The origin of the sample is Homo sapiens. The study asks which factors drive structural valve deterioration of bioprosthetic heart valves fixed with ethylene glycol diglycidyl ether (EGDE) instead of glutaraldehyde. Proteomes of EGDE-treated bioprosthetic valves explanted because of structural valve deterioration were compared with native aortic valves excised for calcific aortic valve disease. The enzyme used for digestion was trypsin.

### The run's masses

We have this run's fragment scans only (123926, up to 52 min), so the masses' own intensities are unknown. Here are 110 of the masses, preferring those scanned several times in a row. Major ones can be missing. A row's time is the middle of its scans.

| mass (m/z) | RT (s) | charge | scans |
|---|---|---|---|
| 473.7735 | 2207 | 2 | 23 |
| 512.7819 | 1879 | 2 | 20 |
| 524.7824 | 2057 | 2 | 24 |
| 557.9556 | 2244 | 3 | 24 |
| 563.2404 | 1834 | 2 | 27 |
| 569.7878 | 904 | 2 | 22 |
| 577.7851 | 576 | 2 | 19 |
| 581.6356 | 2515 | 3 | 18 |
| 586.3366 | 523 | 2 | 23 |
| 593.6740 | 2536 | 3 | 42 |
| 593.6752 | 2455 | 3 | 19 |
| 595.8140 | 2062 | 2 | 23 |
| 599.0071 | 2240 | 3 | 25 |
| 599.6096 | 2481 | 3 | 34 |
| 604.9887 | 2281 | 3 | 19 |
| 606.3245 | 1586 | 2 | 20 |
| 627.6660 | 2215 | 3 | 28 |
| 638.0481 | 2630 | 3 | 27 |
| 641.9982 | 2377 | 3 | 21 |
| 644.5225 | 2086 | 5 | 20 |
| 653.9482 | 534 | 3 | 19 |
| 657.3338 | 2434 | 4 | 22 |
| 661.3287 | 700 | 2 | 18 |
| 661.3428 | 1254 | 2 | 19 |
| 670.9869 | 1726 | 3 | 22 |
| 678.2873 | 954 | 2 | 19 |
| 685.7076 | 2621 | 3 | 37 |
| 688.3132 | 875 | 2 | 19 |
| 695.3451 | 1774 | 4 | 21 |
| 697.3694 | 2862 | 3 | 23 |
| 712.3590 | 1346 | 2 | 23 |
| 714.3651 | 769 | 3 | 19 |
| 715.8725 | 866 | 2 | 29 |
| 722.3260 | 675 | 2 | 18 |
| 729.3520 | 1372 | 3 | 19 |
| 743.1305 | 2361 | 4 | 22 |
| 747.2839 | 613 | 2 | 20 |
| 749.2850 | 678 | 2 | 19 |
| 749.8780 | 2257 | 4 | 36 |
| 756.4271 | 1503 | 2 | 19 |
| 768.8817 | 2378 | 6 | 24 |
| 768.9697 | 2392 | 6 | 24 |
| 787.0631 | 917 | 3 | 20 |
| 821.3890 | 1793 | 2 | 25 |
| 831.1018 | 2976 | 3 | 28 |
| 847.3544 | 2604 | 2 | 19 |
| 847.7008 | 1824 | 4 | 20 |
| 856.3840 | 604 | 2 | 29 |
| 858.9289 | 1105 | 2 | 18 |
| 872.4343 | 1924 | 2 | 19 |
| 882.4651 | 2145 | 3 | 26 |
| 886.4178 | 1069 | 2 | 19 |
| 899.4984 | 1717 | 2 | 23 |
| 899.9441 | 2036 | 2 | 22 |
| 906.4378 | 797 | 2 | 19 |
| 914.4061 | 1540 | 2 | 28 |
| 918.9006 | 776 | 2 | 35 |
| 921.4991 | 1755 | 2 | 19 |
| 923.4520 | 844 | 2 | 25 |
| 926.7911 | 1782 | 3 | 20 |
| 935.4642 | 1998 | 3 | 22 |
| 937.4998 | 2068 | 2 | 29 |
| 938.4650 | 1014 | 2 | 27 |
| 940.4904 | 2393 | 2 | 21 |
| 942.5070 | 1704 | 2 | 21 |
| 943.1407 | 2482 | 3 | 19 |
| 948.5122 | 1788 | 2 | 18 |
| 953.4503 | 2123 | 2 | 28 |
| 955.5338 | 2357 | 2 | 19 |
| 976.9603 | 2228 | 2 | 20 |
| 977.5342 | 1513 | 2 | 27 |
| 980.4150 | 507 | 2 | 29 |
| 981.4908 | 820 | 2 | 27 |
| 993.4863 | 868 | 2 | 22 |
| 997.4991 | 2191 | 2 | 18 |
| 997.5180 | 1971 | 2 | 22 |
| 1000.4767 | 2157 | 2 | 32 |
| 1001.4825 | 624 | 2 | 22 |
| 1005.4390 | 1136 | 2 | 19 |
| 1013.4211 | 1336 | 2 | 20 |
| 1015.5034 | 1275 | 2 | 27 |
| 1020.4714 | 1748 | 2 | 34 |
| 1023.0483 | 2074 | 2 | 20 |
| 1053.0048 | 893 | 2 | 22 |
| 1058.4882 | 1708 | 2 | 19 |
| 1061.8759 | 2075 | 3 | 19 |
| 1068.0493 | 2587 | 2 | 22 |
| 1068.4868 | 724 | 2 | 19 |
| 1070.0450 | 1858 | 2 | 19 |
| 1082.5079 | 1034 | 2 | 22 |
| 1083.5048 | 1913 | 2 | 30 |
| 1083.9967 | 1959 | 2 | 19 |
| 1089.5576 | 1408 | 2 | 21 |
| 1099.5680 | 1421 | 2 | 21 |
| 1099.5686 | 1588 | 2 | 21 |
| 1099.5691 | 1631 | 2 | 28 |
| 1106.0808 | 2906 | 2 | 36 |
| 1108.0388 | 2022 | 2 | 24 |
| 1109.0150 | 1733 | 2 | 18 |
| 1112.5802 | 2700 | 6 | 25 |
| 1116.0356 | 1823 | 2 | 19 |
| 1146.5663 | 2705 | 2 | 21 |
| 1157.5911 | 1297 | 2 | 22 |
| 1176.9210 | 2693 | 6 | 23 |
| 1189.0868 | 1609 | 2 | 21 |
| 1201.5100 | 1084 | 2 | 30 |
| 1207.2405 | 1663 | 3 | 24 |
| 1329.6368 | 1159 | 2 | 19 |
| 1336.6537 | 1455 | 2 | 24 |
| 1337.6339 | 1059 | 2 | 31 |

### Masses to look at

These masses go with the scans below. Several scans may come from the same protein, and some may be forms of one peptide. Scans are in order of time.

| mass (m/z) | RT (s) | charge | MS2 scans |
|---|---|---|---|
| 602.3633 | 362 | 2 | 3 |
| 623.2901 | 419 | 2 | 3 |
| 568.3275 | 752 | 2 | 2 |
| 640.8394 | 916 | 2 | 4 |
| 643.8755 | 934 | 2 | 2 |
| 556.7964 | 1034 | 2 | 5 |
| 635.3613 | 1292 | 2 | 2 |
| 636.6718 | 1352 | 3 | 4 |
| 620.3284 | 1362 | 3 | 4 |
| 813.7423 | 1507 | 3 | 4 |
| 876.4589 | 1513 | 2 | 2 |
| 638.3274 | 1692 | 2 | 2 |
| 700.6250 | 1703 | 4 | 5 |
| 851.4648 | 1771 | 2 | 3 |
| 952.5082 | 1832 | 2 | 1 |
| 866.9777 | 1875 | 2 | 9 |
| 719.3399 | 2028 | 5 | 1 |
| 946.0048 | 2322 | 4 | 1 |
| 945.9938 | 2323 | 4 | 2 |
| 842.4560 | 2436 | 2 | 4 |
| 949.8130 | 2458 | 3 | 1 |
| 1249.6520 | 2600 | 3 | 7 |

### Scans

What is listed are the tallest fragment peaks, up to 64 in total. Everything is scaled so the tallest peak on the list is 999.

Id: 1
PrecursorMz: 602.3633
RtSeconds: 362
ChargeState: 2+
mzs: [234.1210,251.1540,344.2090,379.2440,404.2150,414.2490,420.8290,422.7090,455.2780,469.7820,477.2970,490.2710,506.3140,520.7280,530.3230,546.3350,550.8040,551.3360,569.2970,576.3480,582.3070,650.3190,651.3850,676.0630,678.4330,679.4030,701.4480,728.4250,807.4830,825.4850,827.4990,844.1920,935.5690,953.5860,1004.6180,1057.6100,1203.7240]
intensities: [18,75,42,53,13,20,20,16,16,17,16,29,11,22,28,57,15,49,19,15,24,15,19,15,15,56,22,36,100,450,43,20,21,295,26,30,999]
Peak identities:
ion	m/z
y3 +QEK	404.2150
y6 +PKV	728.4250
y7 +P	825.4850
y8 +K	953.5860
y8^2	477.2970
b2 +LH	251.1540
b3 +K	379.2440
b6 +PPK	701.4480
b9 +VQE	1057.6100
y7-H2O	807.4830
y8-H2O	935.5690
precursor	1203.7240
Candidate peptides: {"LHKPPKVQEK": "99%"}
Protein: Alpha-actinin-1 (ACTN1, P12814)

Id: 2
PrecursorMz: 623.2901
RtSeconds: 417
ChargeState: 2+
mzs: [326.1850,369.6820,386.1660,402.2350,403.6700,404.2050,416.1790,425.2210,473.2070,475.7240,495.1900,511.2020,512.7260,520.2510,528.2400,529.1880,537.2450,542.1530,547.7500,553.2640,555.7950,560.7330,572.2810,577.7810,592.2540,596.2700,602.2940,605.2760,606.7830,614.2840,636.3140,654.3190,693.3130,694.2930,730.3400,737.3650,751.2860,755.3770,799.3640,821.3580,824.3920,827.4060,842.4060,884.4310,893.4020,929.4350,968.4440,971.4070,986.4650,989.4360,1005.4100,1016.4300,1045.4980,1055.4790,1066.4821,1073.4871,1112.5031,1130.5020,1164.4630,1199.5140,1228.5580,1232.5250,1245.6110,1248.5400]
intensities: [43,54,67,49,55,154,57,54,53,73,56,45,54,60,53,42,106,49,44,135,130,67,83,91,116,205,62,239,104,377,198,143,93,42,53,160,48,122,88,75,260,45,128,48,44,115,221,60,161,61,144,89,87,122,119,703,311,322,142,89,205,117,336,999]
Peak identities:
ion	m/z
y7	592.2540
y8 +T	693.3130
y9 +Q	821.3580
b4	425.2210
b5 +Q	553.2640
b6 +T	654.3190
b7 +T	755.3770
b8 +S	842.4060
b9 +S	929.4350
b10 +G	986.4650
b11 +S	1073.4871
b11^2	537.2450
b12 +G	1130.5020
y5-H2O	386.1660
y6-H2O	473.2070
y11-H2O	989.4360
b6-H2O	636.3140
b7-H2O	737.3650
b8-H2O	824.3920
b10-H2O	968.4440
b11-H2O	1055.4790
b11-H2O^2	528.2400
b12-H2O	1112.5031
a11	1045.4980
precursor-H2O^2	614.2840
Candidate peptides: {"HTSVQTTSSGSGP": "99%"}
Protein: Fibronectin (FN1, P02751)

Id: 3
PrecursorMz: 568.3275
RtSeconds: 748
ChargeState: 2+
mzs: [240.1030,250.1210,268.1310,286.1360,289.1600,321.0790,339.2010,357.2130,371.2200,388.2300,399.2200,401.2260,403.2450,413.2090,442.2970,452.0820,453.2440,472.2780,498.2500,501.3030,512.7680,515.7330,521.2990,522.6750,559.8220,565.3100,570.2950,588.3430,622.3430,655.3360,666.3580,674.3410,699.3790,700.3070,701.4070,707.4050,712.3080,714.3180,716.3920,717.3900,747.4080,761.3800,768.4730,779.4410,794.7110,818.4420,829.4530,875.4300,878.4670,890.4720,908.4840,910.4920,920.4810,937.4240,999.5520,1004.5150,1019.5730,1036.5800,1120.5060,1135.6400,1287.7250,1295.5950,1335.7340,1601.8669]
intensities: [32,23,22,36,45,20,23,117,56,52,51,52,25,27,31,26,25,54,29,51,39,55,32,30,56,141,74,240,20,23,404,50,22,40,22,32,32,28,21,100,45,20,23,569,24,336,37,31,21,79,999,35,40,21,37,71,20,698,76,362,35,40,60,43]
Peak identities:
ion	m/z
y2 +NR	289.1600
y4 +YI	565.3100
y5 +T	666.3580
y6 +I	779.4410
y7 +E	908.4840
y8 +K	1036.5800
b3 +VKE	357.2130
y7-H2O	890.4720
b3-H2O	339.2010
b6-H2O	716.3920
precursor	1135.6400
int(KEIT)	472.2780
Candidate peptides: {"VKEITYINR": "99%"}
Protein: Secreted frizzled-related protein 2 (SFRP2, Q96HF1)

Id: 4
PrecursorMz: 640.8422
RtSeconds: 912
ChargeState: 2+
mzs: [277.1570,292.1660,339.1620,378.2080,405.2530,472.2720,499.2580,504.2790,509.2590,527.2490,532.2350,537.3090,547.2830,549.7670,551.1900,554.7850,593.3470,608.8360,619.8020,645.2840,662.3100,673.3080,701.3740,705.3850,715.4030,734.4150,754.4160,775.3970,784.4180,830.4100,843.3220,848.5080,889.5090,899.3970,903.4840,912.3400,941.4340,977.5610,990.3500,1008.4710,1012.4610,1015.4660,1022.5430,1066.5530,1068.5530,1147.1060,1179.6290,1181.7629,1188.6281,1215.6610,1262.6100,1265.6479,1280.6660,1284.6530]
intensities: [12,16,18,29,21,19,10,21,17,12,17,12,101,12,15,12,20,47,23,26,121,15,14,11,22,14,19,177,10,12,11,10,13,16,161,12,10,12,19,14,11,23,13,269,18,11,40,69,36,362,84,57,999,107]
Peak identities:
ion	m/z
y5	547.2830
y6 +N(+0.98)	662.3100
y7 +L	775.3970
y8 +K	903.4840
y9 +Y	1066.5530
y10 +I	1179.6290
b3 +TIY	378.2080
b6 +KLN(+0.98)	734.4150
y6-NH3	645.2840
Candidate peptides: {"TIYKLN(+0.98)GVSER": "90%"}
Protein: Secreted frizzled-related protein 2 (SFRP2, Q96HF1)

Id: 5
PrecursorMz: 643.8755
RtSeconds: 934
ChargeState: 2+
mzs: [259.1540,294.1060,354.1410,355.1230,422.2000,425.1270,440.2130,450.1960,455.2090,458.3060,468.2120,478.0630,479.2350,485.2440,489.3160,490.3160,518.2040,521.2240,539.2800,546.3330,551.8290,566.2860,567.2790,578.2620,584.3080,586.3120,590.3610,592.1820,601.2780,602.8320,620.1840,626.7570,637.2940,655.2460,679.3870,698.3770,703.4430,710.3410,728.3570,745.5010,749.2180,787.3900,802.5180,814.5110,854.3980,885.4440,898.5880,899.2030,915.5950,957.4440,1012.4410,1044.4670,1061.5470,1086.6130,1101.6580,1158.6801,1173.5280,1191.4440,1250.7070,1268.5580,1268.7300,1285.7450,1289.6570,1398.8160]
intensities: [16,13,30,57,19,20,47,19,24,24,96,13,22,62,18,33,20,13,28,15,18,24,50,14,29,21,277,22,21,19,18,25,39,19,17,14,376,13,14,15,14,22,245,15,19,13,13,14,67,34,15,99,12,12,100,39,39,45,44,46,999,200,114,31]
Peak identities:
ion	m/z
y4	489.3160
y5 +T	590.3610
y6 +I	703.4430
y7 +V	802.5180
y8 +L	915.5950
y8^2	458.3060
y10 +GE	1101.6580
y11 +G	1158.6801
b5	485.2440
b6 +V	584.3080
y8-NH3	898.5880
b4-H2O	354.1410
b4-NH3	355.1230
b5-NH3	468.2120
b6-H2O	566.2860
b6-NH3	567.2790
b7-H2O	679.3870
Candidate peptides: {"QGGELVITSVKR": "99%"}
Protein: Secreted frizzled-related protein 2 (SFRP2, Q96HF1)

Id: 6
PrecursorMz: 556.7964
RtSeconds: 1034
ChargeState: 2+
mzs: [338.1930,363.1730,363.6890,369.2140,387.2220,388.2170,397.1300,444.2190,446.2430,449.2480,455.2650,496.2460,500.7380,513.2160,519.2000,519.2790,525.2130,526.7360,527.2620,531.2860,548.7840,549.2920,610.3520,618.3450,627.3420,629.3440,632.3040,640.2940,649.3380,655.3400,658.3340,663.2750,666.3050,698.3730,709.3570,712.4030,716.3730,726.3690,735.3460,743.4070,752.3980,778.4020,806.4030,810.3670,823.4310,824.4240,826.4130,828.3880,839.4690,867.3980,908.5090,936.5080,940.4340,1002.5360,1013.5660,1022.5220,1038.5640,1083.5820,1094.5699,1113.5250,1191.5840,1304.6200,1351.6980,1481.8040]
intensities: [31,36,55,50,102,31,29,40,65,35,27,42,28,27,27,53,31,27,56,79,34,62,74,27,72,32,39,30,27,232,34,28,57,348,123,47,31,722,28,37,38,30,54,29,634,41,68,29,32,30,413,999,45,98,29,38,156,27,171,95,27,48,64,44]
Peak identities:
ion	m/z
y4	387.2220
y8	839.4690
b4	527.2620
b5 +Q	655.3400
b6 +A	726.3690
b6^2	363.6890
b7 +P	823.4310
b8 +I	936.5080
b9^2 +T	519.2790
y4-H2O	369.2140
y9-H2O	908.5090
b7-NH3	806.4030
a6	698.3730
Candidate peptides: {"WSRPQAPITG": "99%"}
Protein: Fibronectin (FN1, P02751)

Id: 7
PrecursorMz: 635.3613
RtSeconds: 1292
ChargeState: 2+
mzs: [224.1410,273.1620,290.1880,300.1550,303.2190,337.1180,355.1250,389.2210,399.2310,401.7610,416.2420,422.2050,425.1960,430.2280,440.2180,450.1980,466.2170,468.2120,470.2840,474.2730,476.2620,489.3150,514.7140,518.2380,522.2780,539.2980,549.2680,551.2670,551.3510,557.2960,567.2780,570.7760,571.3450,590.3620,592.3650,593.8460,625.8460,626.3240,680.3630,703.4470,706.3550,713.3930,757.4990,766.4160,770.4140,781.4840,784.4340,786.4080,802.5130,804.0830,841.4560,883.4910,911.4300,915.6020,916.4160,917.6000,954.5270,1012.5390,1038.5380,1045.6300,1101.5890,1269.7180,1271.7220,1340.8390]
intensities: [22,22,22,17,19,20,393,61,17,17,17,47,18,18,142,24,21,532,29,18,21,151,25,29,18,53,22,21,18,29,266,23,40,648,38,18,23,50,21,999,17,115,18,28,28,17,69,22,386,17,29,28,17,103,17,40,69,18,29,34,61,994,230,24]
Compared with scan 5, the neutral mass is about 17.03 Da lighter. Recurring here: scan 5's y4, y5, y6, y7 and y8. Shifted by that mass: scan 5's b5 to 468.2120, b6 to 567.2780.
Peak identities:
ion	m/z
y4	489.3150
y5 +T	590.3620
y6 +I	703.4470
y7 +V	802.5130
y7^2	401.7610
y8 +L	915.6020
b4	355.1250
b5 +L	468.2120
b6 +V	567.2780
b7 +I	680.3630
b4-H2O	337.1180
b5-H2O	450.1980
b6-H2O	549.2680
b11-H2O^2	539.2980
a5	440.2180
precursor	1269.7180
int(GEL)	300.1550
Candidate peptides: {"(-17.03)-QGGELVITSVKR": "99%"}
Protein: Secreted frizzled-related protein 2 (SFRP2, Q96HF1)

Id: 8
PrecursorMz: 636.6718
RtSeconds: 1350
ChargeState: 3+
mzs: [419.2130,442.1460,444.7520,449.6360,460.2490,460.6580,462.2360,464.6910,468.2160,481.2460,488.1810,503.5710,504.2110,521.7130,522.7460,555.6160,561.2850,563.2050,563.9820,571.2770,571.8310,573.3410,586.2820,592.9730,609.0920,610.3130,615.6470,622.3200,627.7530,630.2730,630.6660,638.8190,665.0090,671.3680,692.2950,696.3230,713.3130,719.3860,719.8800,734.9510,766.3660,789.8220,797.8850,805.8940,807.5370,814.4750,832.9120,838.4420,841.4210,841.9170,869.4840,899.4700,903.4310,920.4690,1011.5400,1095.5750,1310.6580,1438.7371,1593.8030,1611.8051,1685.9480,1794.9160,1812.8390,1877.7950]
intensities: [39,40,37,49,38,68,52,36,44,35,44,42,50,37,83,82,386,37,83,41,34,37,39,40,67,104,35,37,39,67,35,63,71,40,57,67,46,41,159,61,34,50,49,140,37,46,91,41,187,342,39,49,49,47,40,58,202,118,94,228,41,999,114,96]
Peak identities:
ion	m/z
y4	573.3410
y7 +TMD	920.4690
y10 +NYI	1310.6580
y11 +K	1438.7371
y11^2	719.8800
y13^2 +GD	805.8940
y14^2 +A	841.4210
y14^3	561.2850
y15 +L	1794.9160
y7-NH3	903.4310
y14-NH3^2	832.9120
precursor-H2O^3	630.6660
y14^2+i	841.9170
Candidate peptides: {"ILAGDKNYITMDELRR": "90%"}
Protein: Alpha-actinin-1 (ACTN1, P12814)

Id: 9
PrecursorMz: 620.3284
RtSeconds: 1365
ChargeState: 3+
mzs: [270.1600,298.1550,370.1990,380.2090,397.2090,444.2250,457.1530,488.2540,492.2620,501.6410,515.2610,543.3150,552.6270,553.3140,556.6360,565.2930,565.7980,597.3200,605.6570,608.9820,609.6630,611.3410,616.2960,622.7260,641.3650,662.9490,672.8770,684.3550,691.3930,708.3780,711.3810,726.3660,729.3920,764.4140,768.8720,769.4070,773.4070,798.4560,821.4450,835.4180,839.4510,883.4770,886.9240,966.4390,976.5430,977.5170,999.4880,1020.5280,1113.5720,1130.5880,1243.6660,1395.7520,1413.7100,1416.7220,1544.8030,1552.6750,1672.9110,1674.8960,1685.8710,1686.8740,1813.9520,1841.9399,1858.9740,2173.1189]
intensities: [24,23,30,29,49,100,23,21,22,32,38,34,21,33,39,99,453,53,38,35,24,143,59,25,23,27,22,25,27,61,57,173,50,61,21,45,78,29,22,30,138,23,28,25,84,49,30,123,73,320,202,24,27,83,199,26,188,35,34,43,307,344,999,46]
Peak identities:
ion	m/z
y5	611.3410
y6 +N(+0.98)	726.3660
y7 +L	839.4510
y10 +PGH	1130.5880
y10^2	565.7980
y11 +I	1243.6660
y13^2 +AT	708.3780
y14 +E	1544.8030
y15 +K	1672.9110
b3 +WKE	444.2250
b4 +A	515.2610
b6 +TI	729.3920
b8 +PG	883.4770
b9 +H	1020.5280
y7-H2O	821.4450
y10-NH3	1113.5720
b2-NH3	298.1550
b6-H2O	711.3810
precursor	1858.9740
Candidate peptides: {"WKEATIPGHLN(+0.98)SYTIK": "99%"}
Protein: Fibronectin (FN1, P02751)

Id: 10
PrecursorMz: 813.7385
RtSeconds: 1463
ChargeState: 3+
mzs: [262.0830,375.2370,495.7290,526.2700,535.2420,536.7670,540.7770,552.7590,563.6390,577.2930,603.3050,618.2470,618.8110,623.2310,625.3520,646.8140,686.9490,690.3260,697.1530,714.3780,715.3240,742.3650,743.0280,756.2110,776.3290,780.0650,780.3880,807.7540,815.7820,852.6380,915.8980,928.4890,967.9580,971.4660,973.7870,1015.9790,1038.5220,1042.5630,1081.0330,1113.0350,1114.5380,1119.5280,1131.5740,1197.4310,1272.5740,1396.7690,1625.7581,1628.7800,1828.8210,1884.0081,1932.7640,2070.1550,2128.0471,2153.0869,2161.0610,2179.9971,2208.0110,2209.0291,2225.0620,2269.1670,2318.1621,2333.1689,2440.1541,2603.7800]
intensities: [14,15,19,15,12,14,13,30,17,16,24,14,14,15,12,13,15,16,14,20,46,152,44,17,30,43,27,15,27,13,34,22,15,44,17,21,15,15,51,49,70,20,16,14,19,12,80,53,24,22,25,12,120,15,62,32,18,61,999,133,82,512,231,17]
Peak identities:
ion	m/z
y6	742.3650
y8^2 +TM(+15.99)	495.7290
y9^2 +N	552.7590
y12^2 +VPE	715.3240
y15 +ENR	1828.8210
y16^2 +L	971.4660
y17 +W	2128.0471
y18 +P	2225.0620
y18^2	1113.0350
y18-CH4SO	2161.0610
y18-NH3	2208.0110
y18-CH4SO^2	1081.0330
int(PWLE)	526.2700
Candidate peptides: {"TIPWLENRVPENTM(+15.99)HAMQQK": "85%"}
Protein: Alpha-actinin-1 (ACTN1, P12814)

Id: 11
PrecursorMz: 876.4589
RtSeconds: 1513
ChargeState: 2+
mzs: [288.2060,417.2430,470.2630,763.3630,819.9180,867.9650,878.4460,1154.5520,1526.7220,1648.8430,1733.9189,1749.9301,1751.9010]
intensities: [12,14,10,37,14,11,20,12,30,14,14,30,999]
Relative to scan 8, the neutral mass is about 156.09 Da lighter. Shifted by that mass, divided by the ion's charge: that scan's y4 to 417.2430 (y3 here), y10 to 1154.5520 (y9 here), y14^2 to 763.3630 (y13^2 here).
Peak identities:
ion	m/z
y2 +LR	288.2060
y3 +E	417.2430
y9	1154.5520
y13^2	763.3630
y14^2 +L	819.9180
b5	470.2630
precursor	1751.9010
Candidate peptides: {"ILAGDKNYITMDELR": "90%"}
Protein: Alpha-actinin-1 (ACTN1, P12814)

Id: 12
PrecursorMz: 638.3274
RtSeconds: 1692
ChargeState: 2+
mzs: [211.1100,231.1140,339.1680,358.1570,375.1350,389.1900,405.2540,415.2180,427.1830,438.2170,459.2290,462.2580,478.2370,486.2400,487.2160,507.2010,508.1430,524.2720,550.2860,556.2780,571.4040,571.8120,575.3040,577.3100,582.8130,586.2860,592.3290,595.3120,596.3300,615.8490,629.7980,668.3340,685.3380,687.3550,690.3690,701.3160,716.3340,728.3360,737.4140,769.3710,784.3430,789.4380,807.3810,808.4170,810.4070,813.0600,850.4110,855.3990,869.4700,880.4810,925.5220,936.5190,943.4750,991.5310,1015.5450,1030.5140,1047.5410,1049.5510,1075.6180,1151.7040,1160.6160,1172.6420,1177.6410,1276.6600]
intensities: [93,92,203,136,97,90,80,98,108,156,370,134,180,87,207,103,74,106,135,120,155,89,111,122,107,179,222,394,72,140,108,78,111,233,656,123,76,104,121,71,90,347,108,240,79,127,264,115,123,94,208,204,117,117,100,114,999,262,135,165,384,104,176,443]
Peak identities:
ion	m/z
y4	462.2580
y6 +EV	690.3690
y7 +V	789.4380
y8 +F	936.5190
y9 +Q(-17.03)	1047.5410
y9^2	524.2720
y10 +L	1160.6160
b4	487.2160
b5 +V	586.2860
y9-NH3	1030.5140
y10-H2O^2	571.8120
b2-H2O	211.1100
a4	459.2290
int(VTDV)	415.2180
Candidate peptides: {"DLQ(-17.03)FVEVTDVK": "75%"}
Protein: Fibronectin (FN1, P02751), if the peptide is right

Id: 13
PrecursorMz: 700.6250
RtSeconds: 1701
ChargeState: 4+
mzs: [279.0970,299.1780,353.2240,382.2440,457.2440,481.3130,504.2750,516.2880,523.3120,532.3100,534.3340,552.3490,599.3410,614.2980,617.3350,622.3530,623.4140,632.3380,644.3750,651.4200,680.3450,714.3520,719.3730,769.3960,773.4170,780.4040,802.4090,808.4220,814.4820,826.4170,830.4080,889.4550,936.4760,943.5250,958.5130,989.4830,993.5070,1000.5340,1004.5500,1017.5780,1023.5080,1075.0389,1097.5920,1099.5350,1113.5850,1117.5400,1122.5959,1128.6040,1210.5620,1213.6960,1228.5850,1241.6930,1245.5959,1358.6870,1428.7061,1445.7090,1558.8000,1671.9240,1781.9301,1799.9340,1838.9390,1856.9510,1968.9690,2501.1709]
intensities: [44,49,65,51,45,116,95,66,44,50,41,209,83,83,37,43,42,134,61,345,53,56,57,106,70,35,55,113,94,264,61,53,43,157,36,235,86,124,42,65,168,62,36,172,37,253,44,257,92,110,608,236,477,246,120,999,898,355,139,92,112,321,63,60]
Peak identities:
ion	m/z
y4	504.2750
y5 +Q	632.3380
y6 +H	769.3960
y7 +G	826.4170
y8 +Y	989.4830
y9 +Q	1117.5400
y10 +Q	1245.5959
y11 +I	1358.6870
y12 +S	1445.7090
y13 +I	1558.8000
y15 +QL	1799.9340
y16 +G	1856.9510
y17^2 +E	993.5070
y18^2 +Y	1075.0389
b6	552.3490
b7 +V	651.4200
b8 +Y	814.4820
b9 +E	943.5250
b11 +GQ	1128.6040
b12 +L	1241.6930
y9-H2O	1099.5350
y10-H2O^2	614.2980
y12-H2O^2	714.3520
y15-H2O	1781.9301
y16-H2O	1838.9390
y17-NH3	1968.9690
a12	1213.6960
int(KPGV)	382.2440
int(SIQQ)	457.2440
Candidate peptides: {"GLKPGVVYEGQLISIQQYGHQEVTR": "99%"}
Protein: Fibronectin (FN1, P02751)
Apparently also in the isolation window: DYVSQFEGSALGK (2+, m/z 700.84): b2 279.0970, y6 532.3100, y8 808.4220, y9 936.4760, y10 1023.5080

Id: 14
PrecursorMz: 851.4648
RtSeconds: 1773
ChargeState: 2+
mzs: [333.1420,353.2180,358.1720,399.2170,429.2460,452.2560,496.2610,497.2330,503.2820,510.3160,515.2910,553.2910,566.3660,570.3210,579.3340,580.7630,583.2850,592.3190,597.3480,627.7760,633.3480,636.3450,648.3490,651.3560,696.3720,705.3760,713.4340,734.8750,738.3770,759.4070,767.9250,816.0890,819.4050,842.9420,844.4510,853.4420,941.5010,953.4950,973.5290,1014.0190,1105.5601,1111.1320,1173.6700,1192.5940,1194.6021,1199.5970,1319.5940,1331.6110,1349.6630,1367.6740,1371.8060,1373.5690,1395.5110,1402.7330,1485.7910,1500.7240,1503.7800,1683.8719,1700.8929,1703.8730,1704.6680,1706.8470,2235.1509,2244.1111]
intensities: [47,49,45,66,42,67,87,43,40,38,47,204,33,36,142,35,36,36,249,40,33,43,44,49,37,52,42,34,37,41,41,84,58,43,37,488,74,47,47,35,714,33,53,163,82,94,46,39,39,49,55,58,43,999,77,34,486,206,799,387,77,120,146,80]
Peak identities:
ion	m/z
y3 +EAN	333.1420
y5 +HL	583.2850
y6 +L	696.3720
y10	1105.5601
y10^2	553.2910
y11 +S	1192.5940
y13 +PL	1402.7330
y14 +T	1503.7800
y14-H2O	1485.7910
precursor-NH3^2	842.9420
Candidate peptides: {"VVTPLSPPTNLHLEAN": "70%"}
Protein: Fibronectin (FN1, P02751), if the peptide is right

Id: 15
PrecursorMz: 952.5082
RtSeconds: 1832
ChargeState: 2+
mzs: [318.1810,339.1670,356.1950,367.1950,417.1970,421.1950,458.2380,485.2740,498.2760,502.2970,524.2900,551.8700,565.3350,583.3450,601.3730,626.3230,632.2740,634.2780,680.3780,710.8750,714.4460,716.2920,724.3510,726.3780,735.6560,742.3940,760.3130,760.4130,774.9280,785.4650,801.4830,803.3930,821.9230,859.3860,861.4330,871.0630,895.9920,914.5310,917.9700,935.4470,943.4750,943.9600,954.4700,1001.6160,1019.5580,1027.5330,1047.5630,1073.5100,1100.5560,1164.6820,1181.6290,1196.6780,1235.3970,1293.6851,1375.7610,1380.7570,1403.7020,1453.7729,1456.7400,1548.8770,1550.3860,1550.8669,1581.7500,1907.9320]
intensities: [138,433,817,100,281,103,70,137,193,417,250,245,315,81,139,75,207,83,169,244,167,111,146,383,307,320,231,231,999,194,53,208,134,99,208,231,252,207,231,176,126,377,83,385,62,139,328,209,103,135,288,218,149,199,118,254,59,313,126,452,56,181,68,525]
Peak identities:
ion	m/z
y3 +KGN	318.1810
y5 +AI	502.2970
y6 +V	601.3730
y7 +L	714.4460
y8 +S	801.4830
y10 +TV	1001.6160
y11 +Y	1164.6820
y12 +E	1293.6851
y13 +S	1380.7570
y14^2 +A	726.3780
y15^2 +P	774.9280
b3 +NLQ	356.1950
b5 +PA	524.2900
y5-NH3	485.2740
b3-NH3	339.1670
b14-NH3	1456.7400
Candidate peptides: {"NLQPASEYTVSLVAIKGN": "99%"}
Protein: Fibronectin (FN1, P02751)

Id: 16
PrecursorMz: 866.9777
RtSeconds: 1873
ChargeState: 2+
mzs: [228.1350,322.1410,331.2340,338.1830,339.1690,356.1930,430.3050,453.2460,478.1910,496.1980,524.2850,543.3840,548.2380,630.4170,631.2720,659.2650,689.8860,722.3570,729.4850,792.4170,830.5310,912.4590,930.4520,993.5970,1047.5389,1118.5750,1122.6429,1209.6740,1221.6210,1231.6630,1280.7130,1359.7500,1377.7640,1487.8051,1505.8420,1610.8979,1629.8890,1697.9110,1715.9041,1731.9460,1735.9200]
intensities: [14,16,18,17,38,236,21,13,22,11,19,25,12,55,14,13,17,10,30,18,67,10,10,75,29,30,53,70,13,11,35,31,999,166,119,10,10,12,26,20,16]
Against scan 15, this peptide measures about 171.06 Da lighter. Recurring here: scan 15's b3 and b5. Shifted by that mass: scan 15's y5 to 331.2340 (y3 here), y6 to 430.3050 (y4 here), y7 to 543.3840 (y5 here), y8 to 630.4170 (y6 here), y12 to 1122.6429 (y10 here).
Peak identities:
ion	m/z
y3 +AIK	331.2340
y4 +V	430.3050
y5 +L	543.3840
y6 +S	630.4170
y7 +V	729.4850
y8 +T	830.5310
y9 +Y	993.5970
y10 +E	1122.6429
y11 +S	1209.6740
y12 +A	1280.7130
y13 +P	1377.7640
y14 +Q	1505.8420
b2 +NL	228.1350
b3 +Q	356.1930
b4 +P	453.2460
b5 +A	524.2850
y13-H2O	1359.7500
y14-H2O	1487.8051
b3-H2O	338.1830
b3-NH3	339.1690
b7-H2O	722.3570
int(PASEY)	548.2380
Candidate peptides: {"NLQPASEYTVSLVAIK": "99%"}
Protein: Fibronectin (FN1, P02751)

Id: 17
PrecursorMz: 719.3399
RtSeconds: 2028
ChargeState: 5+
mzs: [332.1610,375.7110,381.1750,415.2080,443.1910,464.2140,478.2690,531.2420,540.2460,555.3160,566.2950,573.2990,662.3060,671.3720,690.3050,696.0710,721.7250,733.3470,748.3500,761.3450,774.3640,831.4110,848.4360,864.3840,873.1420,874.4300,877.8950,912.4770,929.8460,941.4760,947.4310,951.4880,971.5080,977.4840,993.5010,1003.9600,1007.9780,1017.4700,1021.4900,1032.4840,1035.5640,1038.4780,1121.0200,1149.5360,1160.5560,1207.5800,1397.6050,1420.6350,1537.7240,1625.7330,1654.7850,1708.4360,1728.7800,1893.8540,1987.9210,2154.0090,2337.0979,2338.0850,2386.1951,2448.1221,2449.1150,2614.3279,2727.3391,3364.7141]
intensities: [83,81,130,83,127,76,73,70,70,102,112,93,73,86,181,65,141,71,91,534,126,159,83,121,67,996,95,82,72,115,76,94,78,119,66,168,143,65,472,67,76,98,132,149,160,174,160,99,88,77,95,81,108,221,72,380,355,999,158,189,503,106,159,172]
Peak identities:
ion	m/z
b3 +FRC(+57.02)	464.2140
b5 +PE	690.3050
b6 +A	761.3450
b6^2	381.1750
b7 +L	874.4300
b8 +F	1021.4900
b9 +Q	1149.5360
a5	662.3060
a6	733.3470
a8	993.5010
int(KTTF)	478.2690
Candidate peptides: {"FRC(+57.02)PEALFQPC(+57.02)FLGM(+15.99)ESC(+57.02)GIHKTTFN(+0.98)SIVK with an M+1 precursor": "35%", "FRC(+57.02)PEALFQPC(+57.02)FLGM(+15.99)ESC(+57.02)GIHKTTFNSIVK with an M+2 precursor": "15%"}
A deamidated peptide is hard to tell from a heavier isotope of the unmodified one.
Protein: Putative beta-actin-like protein 3 (POTEKP, Q9BYX7), if the peptide is right

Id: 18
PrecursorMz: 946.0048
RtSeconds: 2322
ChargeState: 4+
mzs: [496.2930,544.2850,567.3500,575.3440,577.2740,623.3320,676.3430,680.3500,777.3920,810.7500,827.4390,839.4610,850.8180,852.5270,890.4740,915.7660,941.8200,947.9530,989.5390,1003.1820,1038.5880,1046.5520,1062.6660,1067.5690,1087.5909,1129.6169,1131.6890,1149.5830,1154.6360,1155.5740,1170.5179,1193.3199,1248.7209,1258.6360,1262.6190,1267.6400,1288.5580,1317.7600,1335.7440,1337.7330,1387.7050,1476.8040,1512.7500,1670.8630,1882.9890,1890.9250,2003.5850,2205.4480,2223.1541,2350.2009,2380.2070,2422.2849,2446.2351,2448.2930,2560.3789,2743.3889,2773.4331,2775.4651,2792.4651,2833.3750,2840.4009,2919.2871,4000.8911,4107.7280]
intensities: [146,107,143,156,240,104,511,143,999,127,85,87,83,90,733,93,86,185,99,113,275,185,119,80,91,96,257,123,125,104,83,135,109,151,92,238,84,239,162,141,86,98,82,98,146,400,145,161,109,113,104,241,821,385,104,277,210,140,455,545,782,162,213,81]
Peak identities:
ion	m/z
y4	577.2740
y5 +V	676.3430
y6 +T	777.3920
y7 +L	890.4740
y8 +V	989.5390
y9 +G	1046.5520
y11 +DT	1262.6190
y12^2 +P	680.3500
y22	2446.2351
y25 +PLS	2743.3889
b10	1038.5880
b12 +PL	1248.7209
b13 +S	1335.7440
b22^2	1154.6360
b23 +N	2422.2849
b27	2792.4651
y10-H2O	1129.6169
y23-NH3^2	1258.6360
b13-H2O	1317.7600
b27-NH3	2775.4651
b27-H2O^2	1387.7050
Candidate peptides: {"DAPIVN(+0.98)KVVTPLSPPTNLHLEANPDTGVLTVSWER": "80%"}
Protein: Fibronectin (FN1, P02751), if the peptide is right

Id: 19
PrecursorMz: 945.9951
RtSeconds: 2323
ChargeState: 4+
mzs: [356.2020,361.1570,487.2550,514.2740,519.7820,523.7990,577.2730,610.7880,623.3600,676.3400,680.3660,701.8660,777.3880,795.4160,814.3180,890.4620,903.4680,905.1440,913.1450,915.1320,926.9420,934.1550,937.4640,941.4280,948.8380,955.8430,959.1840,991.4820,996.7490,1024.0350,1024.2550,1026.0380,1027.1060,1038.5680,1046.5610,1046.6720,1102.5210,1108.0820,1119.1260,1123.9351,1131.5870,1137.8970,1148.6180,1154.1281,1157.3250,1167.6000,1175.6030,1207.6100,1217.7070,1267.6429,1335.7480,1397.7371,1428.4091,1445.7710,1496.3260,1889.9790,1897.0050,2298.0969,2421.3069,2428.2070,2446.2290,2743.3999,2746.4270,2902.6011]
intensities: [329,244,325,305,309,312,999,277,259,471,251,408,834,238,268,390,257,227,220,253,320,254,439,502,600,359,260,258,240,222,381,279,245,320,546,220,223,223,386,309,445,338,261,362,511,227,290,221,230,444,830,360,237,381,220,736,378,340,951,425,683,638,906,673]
Peak identities:
ion	m/z
y4	577.2730
y5 +V	676.3400
y6 +T	777.3880
y7 +L	890.4620
y9 +GV	1046.5610
y22	2446.2290
y25 +PLS	2743.3999
y25^3	915.1320
b13	1335.7480
y22-H2O	2428.2070
Candidate peptides: {"DAPIVN(+0.98)KVVTPLSPPTNLHLEANPDTGVLTVSWER": "75%"}
Protein: Fibronectin (FN1, P02751), if the peptide is right

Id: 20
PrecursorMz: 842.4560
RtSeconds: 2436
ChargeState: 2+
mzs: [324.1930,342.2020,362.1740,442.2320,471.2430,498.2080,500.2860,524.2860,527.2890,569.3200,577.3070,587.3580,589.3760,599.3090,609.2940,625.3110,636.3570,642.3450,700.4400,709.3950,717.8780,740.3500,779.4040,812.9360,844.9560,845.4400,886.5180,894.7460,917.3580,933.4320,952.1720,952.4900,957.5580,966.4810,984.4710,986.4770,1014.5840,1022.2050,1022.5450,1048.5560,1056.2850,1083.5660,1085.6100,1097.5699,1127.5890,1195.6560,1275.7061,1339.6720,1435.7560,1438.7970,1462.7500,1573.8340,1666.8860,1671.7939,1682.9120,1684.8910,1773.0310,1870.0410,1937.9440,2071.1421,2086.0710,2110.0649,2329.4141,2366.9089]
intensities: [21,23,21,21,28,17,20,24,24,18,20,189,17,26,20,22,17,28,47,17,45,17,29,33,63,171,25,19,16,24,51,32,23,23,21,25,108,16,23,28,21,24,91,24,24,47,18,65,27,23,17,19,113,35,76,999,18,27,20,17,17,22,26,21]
Peak identities:
ion	m/z
y5	587.3580
y6 +I	700.4400
y7 +W	886.5180
y8 +A	957.5580
y9 +G	1014.5840
y10 +A	1085.6100
b3 +EVL	342.2020
b4 +E	471.2430
b5 +Q	599.3090
b9	984.4710
b10 +I	1097.5699
y13-NH3	1438.7970
b3-H2O	324.1930
b9-H2O	966.4810
int(LEQA)	442.2320
Candidate peptides: {"EVLEQAGAWIPLVMK": "90%"}
Protein: Secreted frizzled-related protein 2 (SFRP2, Q96HF1)

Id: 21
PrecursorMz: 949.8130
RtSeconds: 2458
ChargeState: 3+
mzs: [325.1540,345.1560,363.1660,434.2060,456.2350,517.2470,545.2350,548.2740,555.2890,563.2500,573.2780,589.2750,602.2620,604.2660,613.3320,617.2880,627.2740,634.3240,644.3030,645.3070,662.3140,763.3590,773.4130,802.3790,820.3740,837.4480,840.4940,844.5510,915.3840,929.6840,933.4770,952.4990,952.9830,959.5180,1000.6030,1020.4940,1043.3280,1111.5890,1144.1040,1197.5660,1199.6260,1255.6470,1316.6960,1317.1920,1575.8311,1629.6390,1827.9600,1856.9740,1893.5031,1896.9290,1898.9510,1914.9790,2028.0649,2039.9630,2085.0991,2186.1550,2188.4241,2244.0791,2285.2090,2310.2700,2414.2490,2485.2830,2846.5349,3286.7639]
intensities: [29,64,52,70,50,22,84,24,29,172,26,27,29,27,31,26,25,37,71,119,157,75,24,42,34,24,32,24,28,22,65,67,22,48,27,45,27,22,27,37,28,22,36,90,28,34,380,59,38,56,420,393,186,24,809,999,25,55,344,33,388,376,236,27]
Peak identities:
ion	m/z
y4	456.2350
y5 +V	555.2890
y7 +FA	773.4130
y14^2	837.4480
y16 +PG	1827.9600
y17 +S	1914.9790
y18 +L	2028.0649
y19 +G	2085.0991
y20 +T	2186.1550
y21 +V	2285.2090
y22 +E	2414.2490
y23 +A	2485.2830
y24^2 +F	1316.6960
b3 +NTF	363.1660
b4 +A	434.2060
b5 +E	563.2500
b6 +V	662.3140
b7 +T	763.3590
b8 +G	820.3740
b9 +L	933.4770
b10 +S	1020.4940
b3-H2O	345.1560
b5-H2O	545.2350
b6-H2O	644.3030
b8-H2O	802.3790
b13-H2O	1255.6470
a6	634.3240
y24^2+i	1317.1920
Candidate peptides: {"NTFAEVTGLSPGVTYYFKVFAVSHGR": "90%"}
Protein: Fibronectin (FN1, P02751)

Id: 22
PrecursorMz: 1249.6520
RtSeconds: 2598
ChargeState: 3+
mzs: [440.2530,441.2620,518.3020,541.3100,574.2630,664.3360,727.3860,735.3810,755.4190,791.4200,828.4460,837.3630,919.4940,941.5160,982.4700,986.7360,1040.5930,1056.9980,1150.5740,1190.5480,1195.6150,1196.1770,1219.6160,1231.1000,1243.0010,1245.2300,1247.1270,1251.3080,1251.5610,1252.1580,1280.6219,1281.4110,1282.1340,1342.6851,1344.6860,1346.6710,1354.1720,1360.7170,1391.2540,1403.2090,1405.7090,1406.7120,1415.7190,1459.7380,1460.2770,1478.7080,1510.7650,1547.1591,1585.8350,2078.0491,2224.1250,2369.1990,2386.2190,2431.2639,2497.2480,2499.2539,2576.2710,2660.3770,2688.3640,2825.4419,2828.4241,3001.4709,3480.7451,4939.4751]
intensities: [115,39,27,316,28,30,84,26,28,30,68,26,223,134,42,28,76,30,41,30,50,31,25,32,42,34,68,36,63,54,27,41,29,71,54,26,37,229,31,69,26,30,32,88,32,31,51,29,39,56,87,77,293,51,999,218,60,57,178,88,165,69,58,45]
Peak identities:
ion	m/z
y4	440.2530
y5 +T	541.3100
y6 +W	727.3860
y7 +T	828.4460
y8 +I	941.5160
y9 +V	1040.5930
y14	1585.8350
y21	2386.2190
b8	791.4200
b9 +Q	919.4940
b14	1360.7170
y21-NH3	2369.1990
y26-NH3^2	1405.7090
b14-H2O	1342.6851
b25-NH3	2576.2710
b26-H2O	2688.3640
Candidate peptides: {"ATGVFTTLQPGSSIPPYNTEVTETTIVITWTPAPR with an M+1 precursor": "90%"}
Protein: Fibronectin (FN1, P02751)

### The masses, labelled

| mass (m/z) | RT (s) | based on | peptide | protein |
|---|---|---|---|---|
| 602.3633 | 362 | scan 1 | LHKPPKVQEK | ACTN1 |
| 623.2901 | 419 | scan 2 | HTSVQTTSSGSGP | FN1 |
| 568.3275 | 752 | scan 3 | VKEITYINR | SFRP2 |
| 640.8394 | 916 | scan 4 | TIYKLN(+0.98)GVSER | SFRP2 |
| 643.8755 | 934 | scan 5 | QGGELVITSVKR | SFRP2 |
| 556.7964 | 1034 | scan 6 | WSRPQAPITG | FN1 |
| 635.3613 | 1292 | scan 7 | (-17.03)-QGGELVITSVKR | SFRP2 |
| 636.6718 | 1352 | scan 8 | ILAGDKNYITMDELRR | ACTN1 |
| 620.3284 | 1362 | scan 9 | WKEATIPGHLN(+0.98)SYTIK | FN1 |
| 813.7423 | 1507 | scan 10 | TIPWLENRVPENTM(+15.99)HAMQQK | ACTN1 |
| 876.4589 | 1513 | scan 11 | ILAGDKNYITMDELR | ACTN1 |
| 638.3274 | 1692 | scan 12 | DLQ(-17.03)FVEVTDVK (uncertain) | FN1, if the peptide is right |
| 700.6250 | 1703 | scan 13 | GLKPGVVYEGQLISIQQYGHQEVTR | FN1 |
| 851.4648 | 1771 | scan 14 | VVTPLSPPTNLHLEAN (uncertain) | FN1, if the peptide is right |
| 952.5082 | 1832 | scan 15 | NLQPASEYTVSLVAIKGN | FN1 |
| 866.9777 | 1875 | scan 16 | NLQPASEYTVSLVAIK | FN1 |
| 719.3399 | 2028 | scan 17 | FRC(+57.02)PEALFQPC(+57.02)FLGM(+15.99)ESC(+57.02)GIHKTTFN(+0.98)SIVK with an M+1 precursor (only a guess) | POTEKP, if the peptide is right |
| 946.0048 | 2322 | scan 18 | DAPIVN(+0.98)KVVTPLSPPTNLHLEANPDTGVLTVSWER (uncertain) | FN1, if the peptide is right |
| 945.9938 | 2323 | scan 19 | DAPIVN(+0.98)KVVTPLSPPTNLHLEANPDTGVLTVSWER (uncertain) | FN1, if the peptide is right |
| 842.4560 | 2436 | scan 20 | EVLEQAGAWIPLVMK | SFRP2 |
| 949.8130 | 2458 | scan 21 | NTFAEVTGLSPGVTYYFKVFAVSHGR | FN1 |
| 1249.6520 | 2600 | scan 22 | ATGVFTTLQPGSSIPPYNTEVTETTIVITWTPAPR with an M+1 precursor | FN1 |

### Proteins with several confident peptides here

- Scans 1, 8, 10 and 11: 4 peptides of Alpha-actinin-1 (ACTN1, P12814). These scans cover residues 293-312, 322-331 and 835-850 of its 892 residues.
- Scans 2, 6, 9, 13, 15, 16, 21 and 22: 8 peptides of Fibronectin (FN1, P02751). These scans cover residues 273-285, 654-694, 831-840, 959-984, 1055-1072 and 1078-1112 of its 2477 residues. Scans 12, 14, 18 and 19 may belong here too.
- Scans 3, 4, 5, 7 and 20: 4 peptides of Secreted frizzled-related protein 2 (SFRP2, Q96HF1). These scans cover residues 71-85, 200-208, 220-230 and 264-275 of its 295 residues.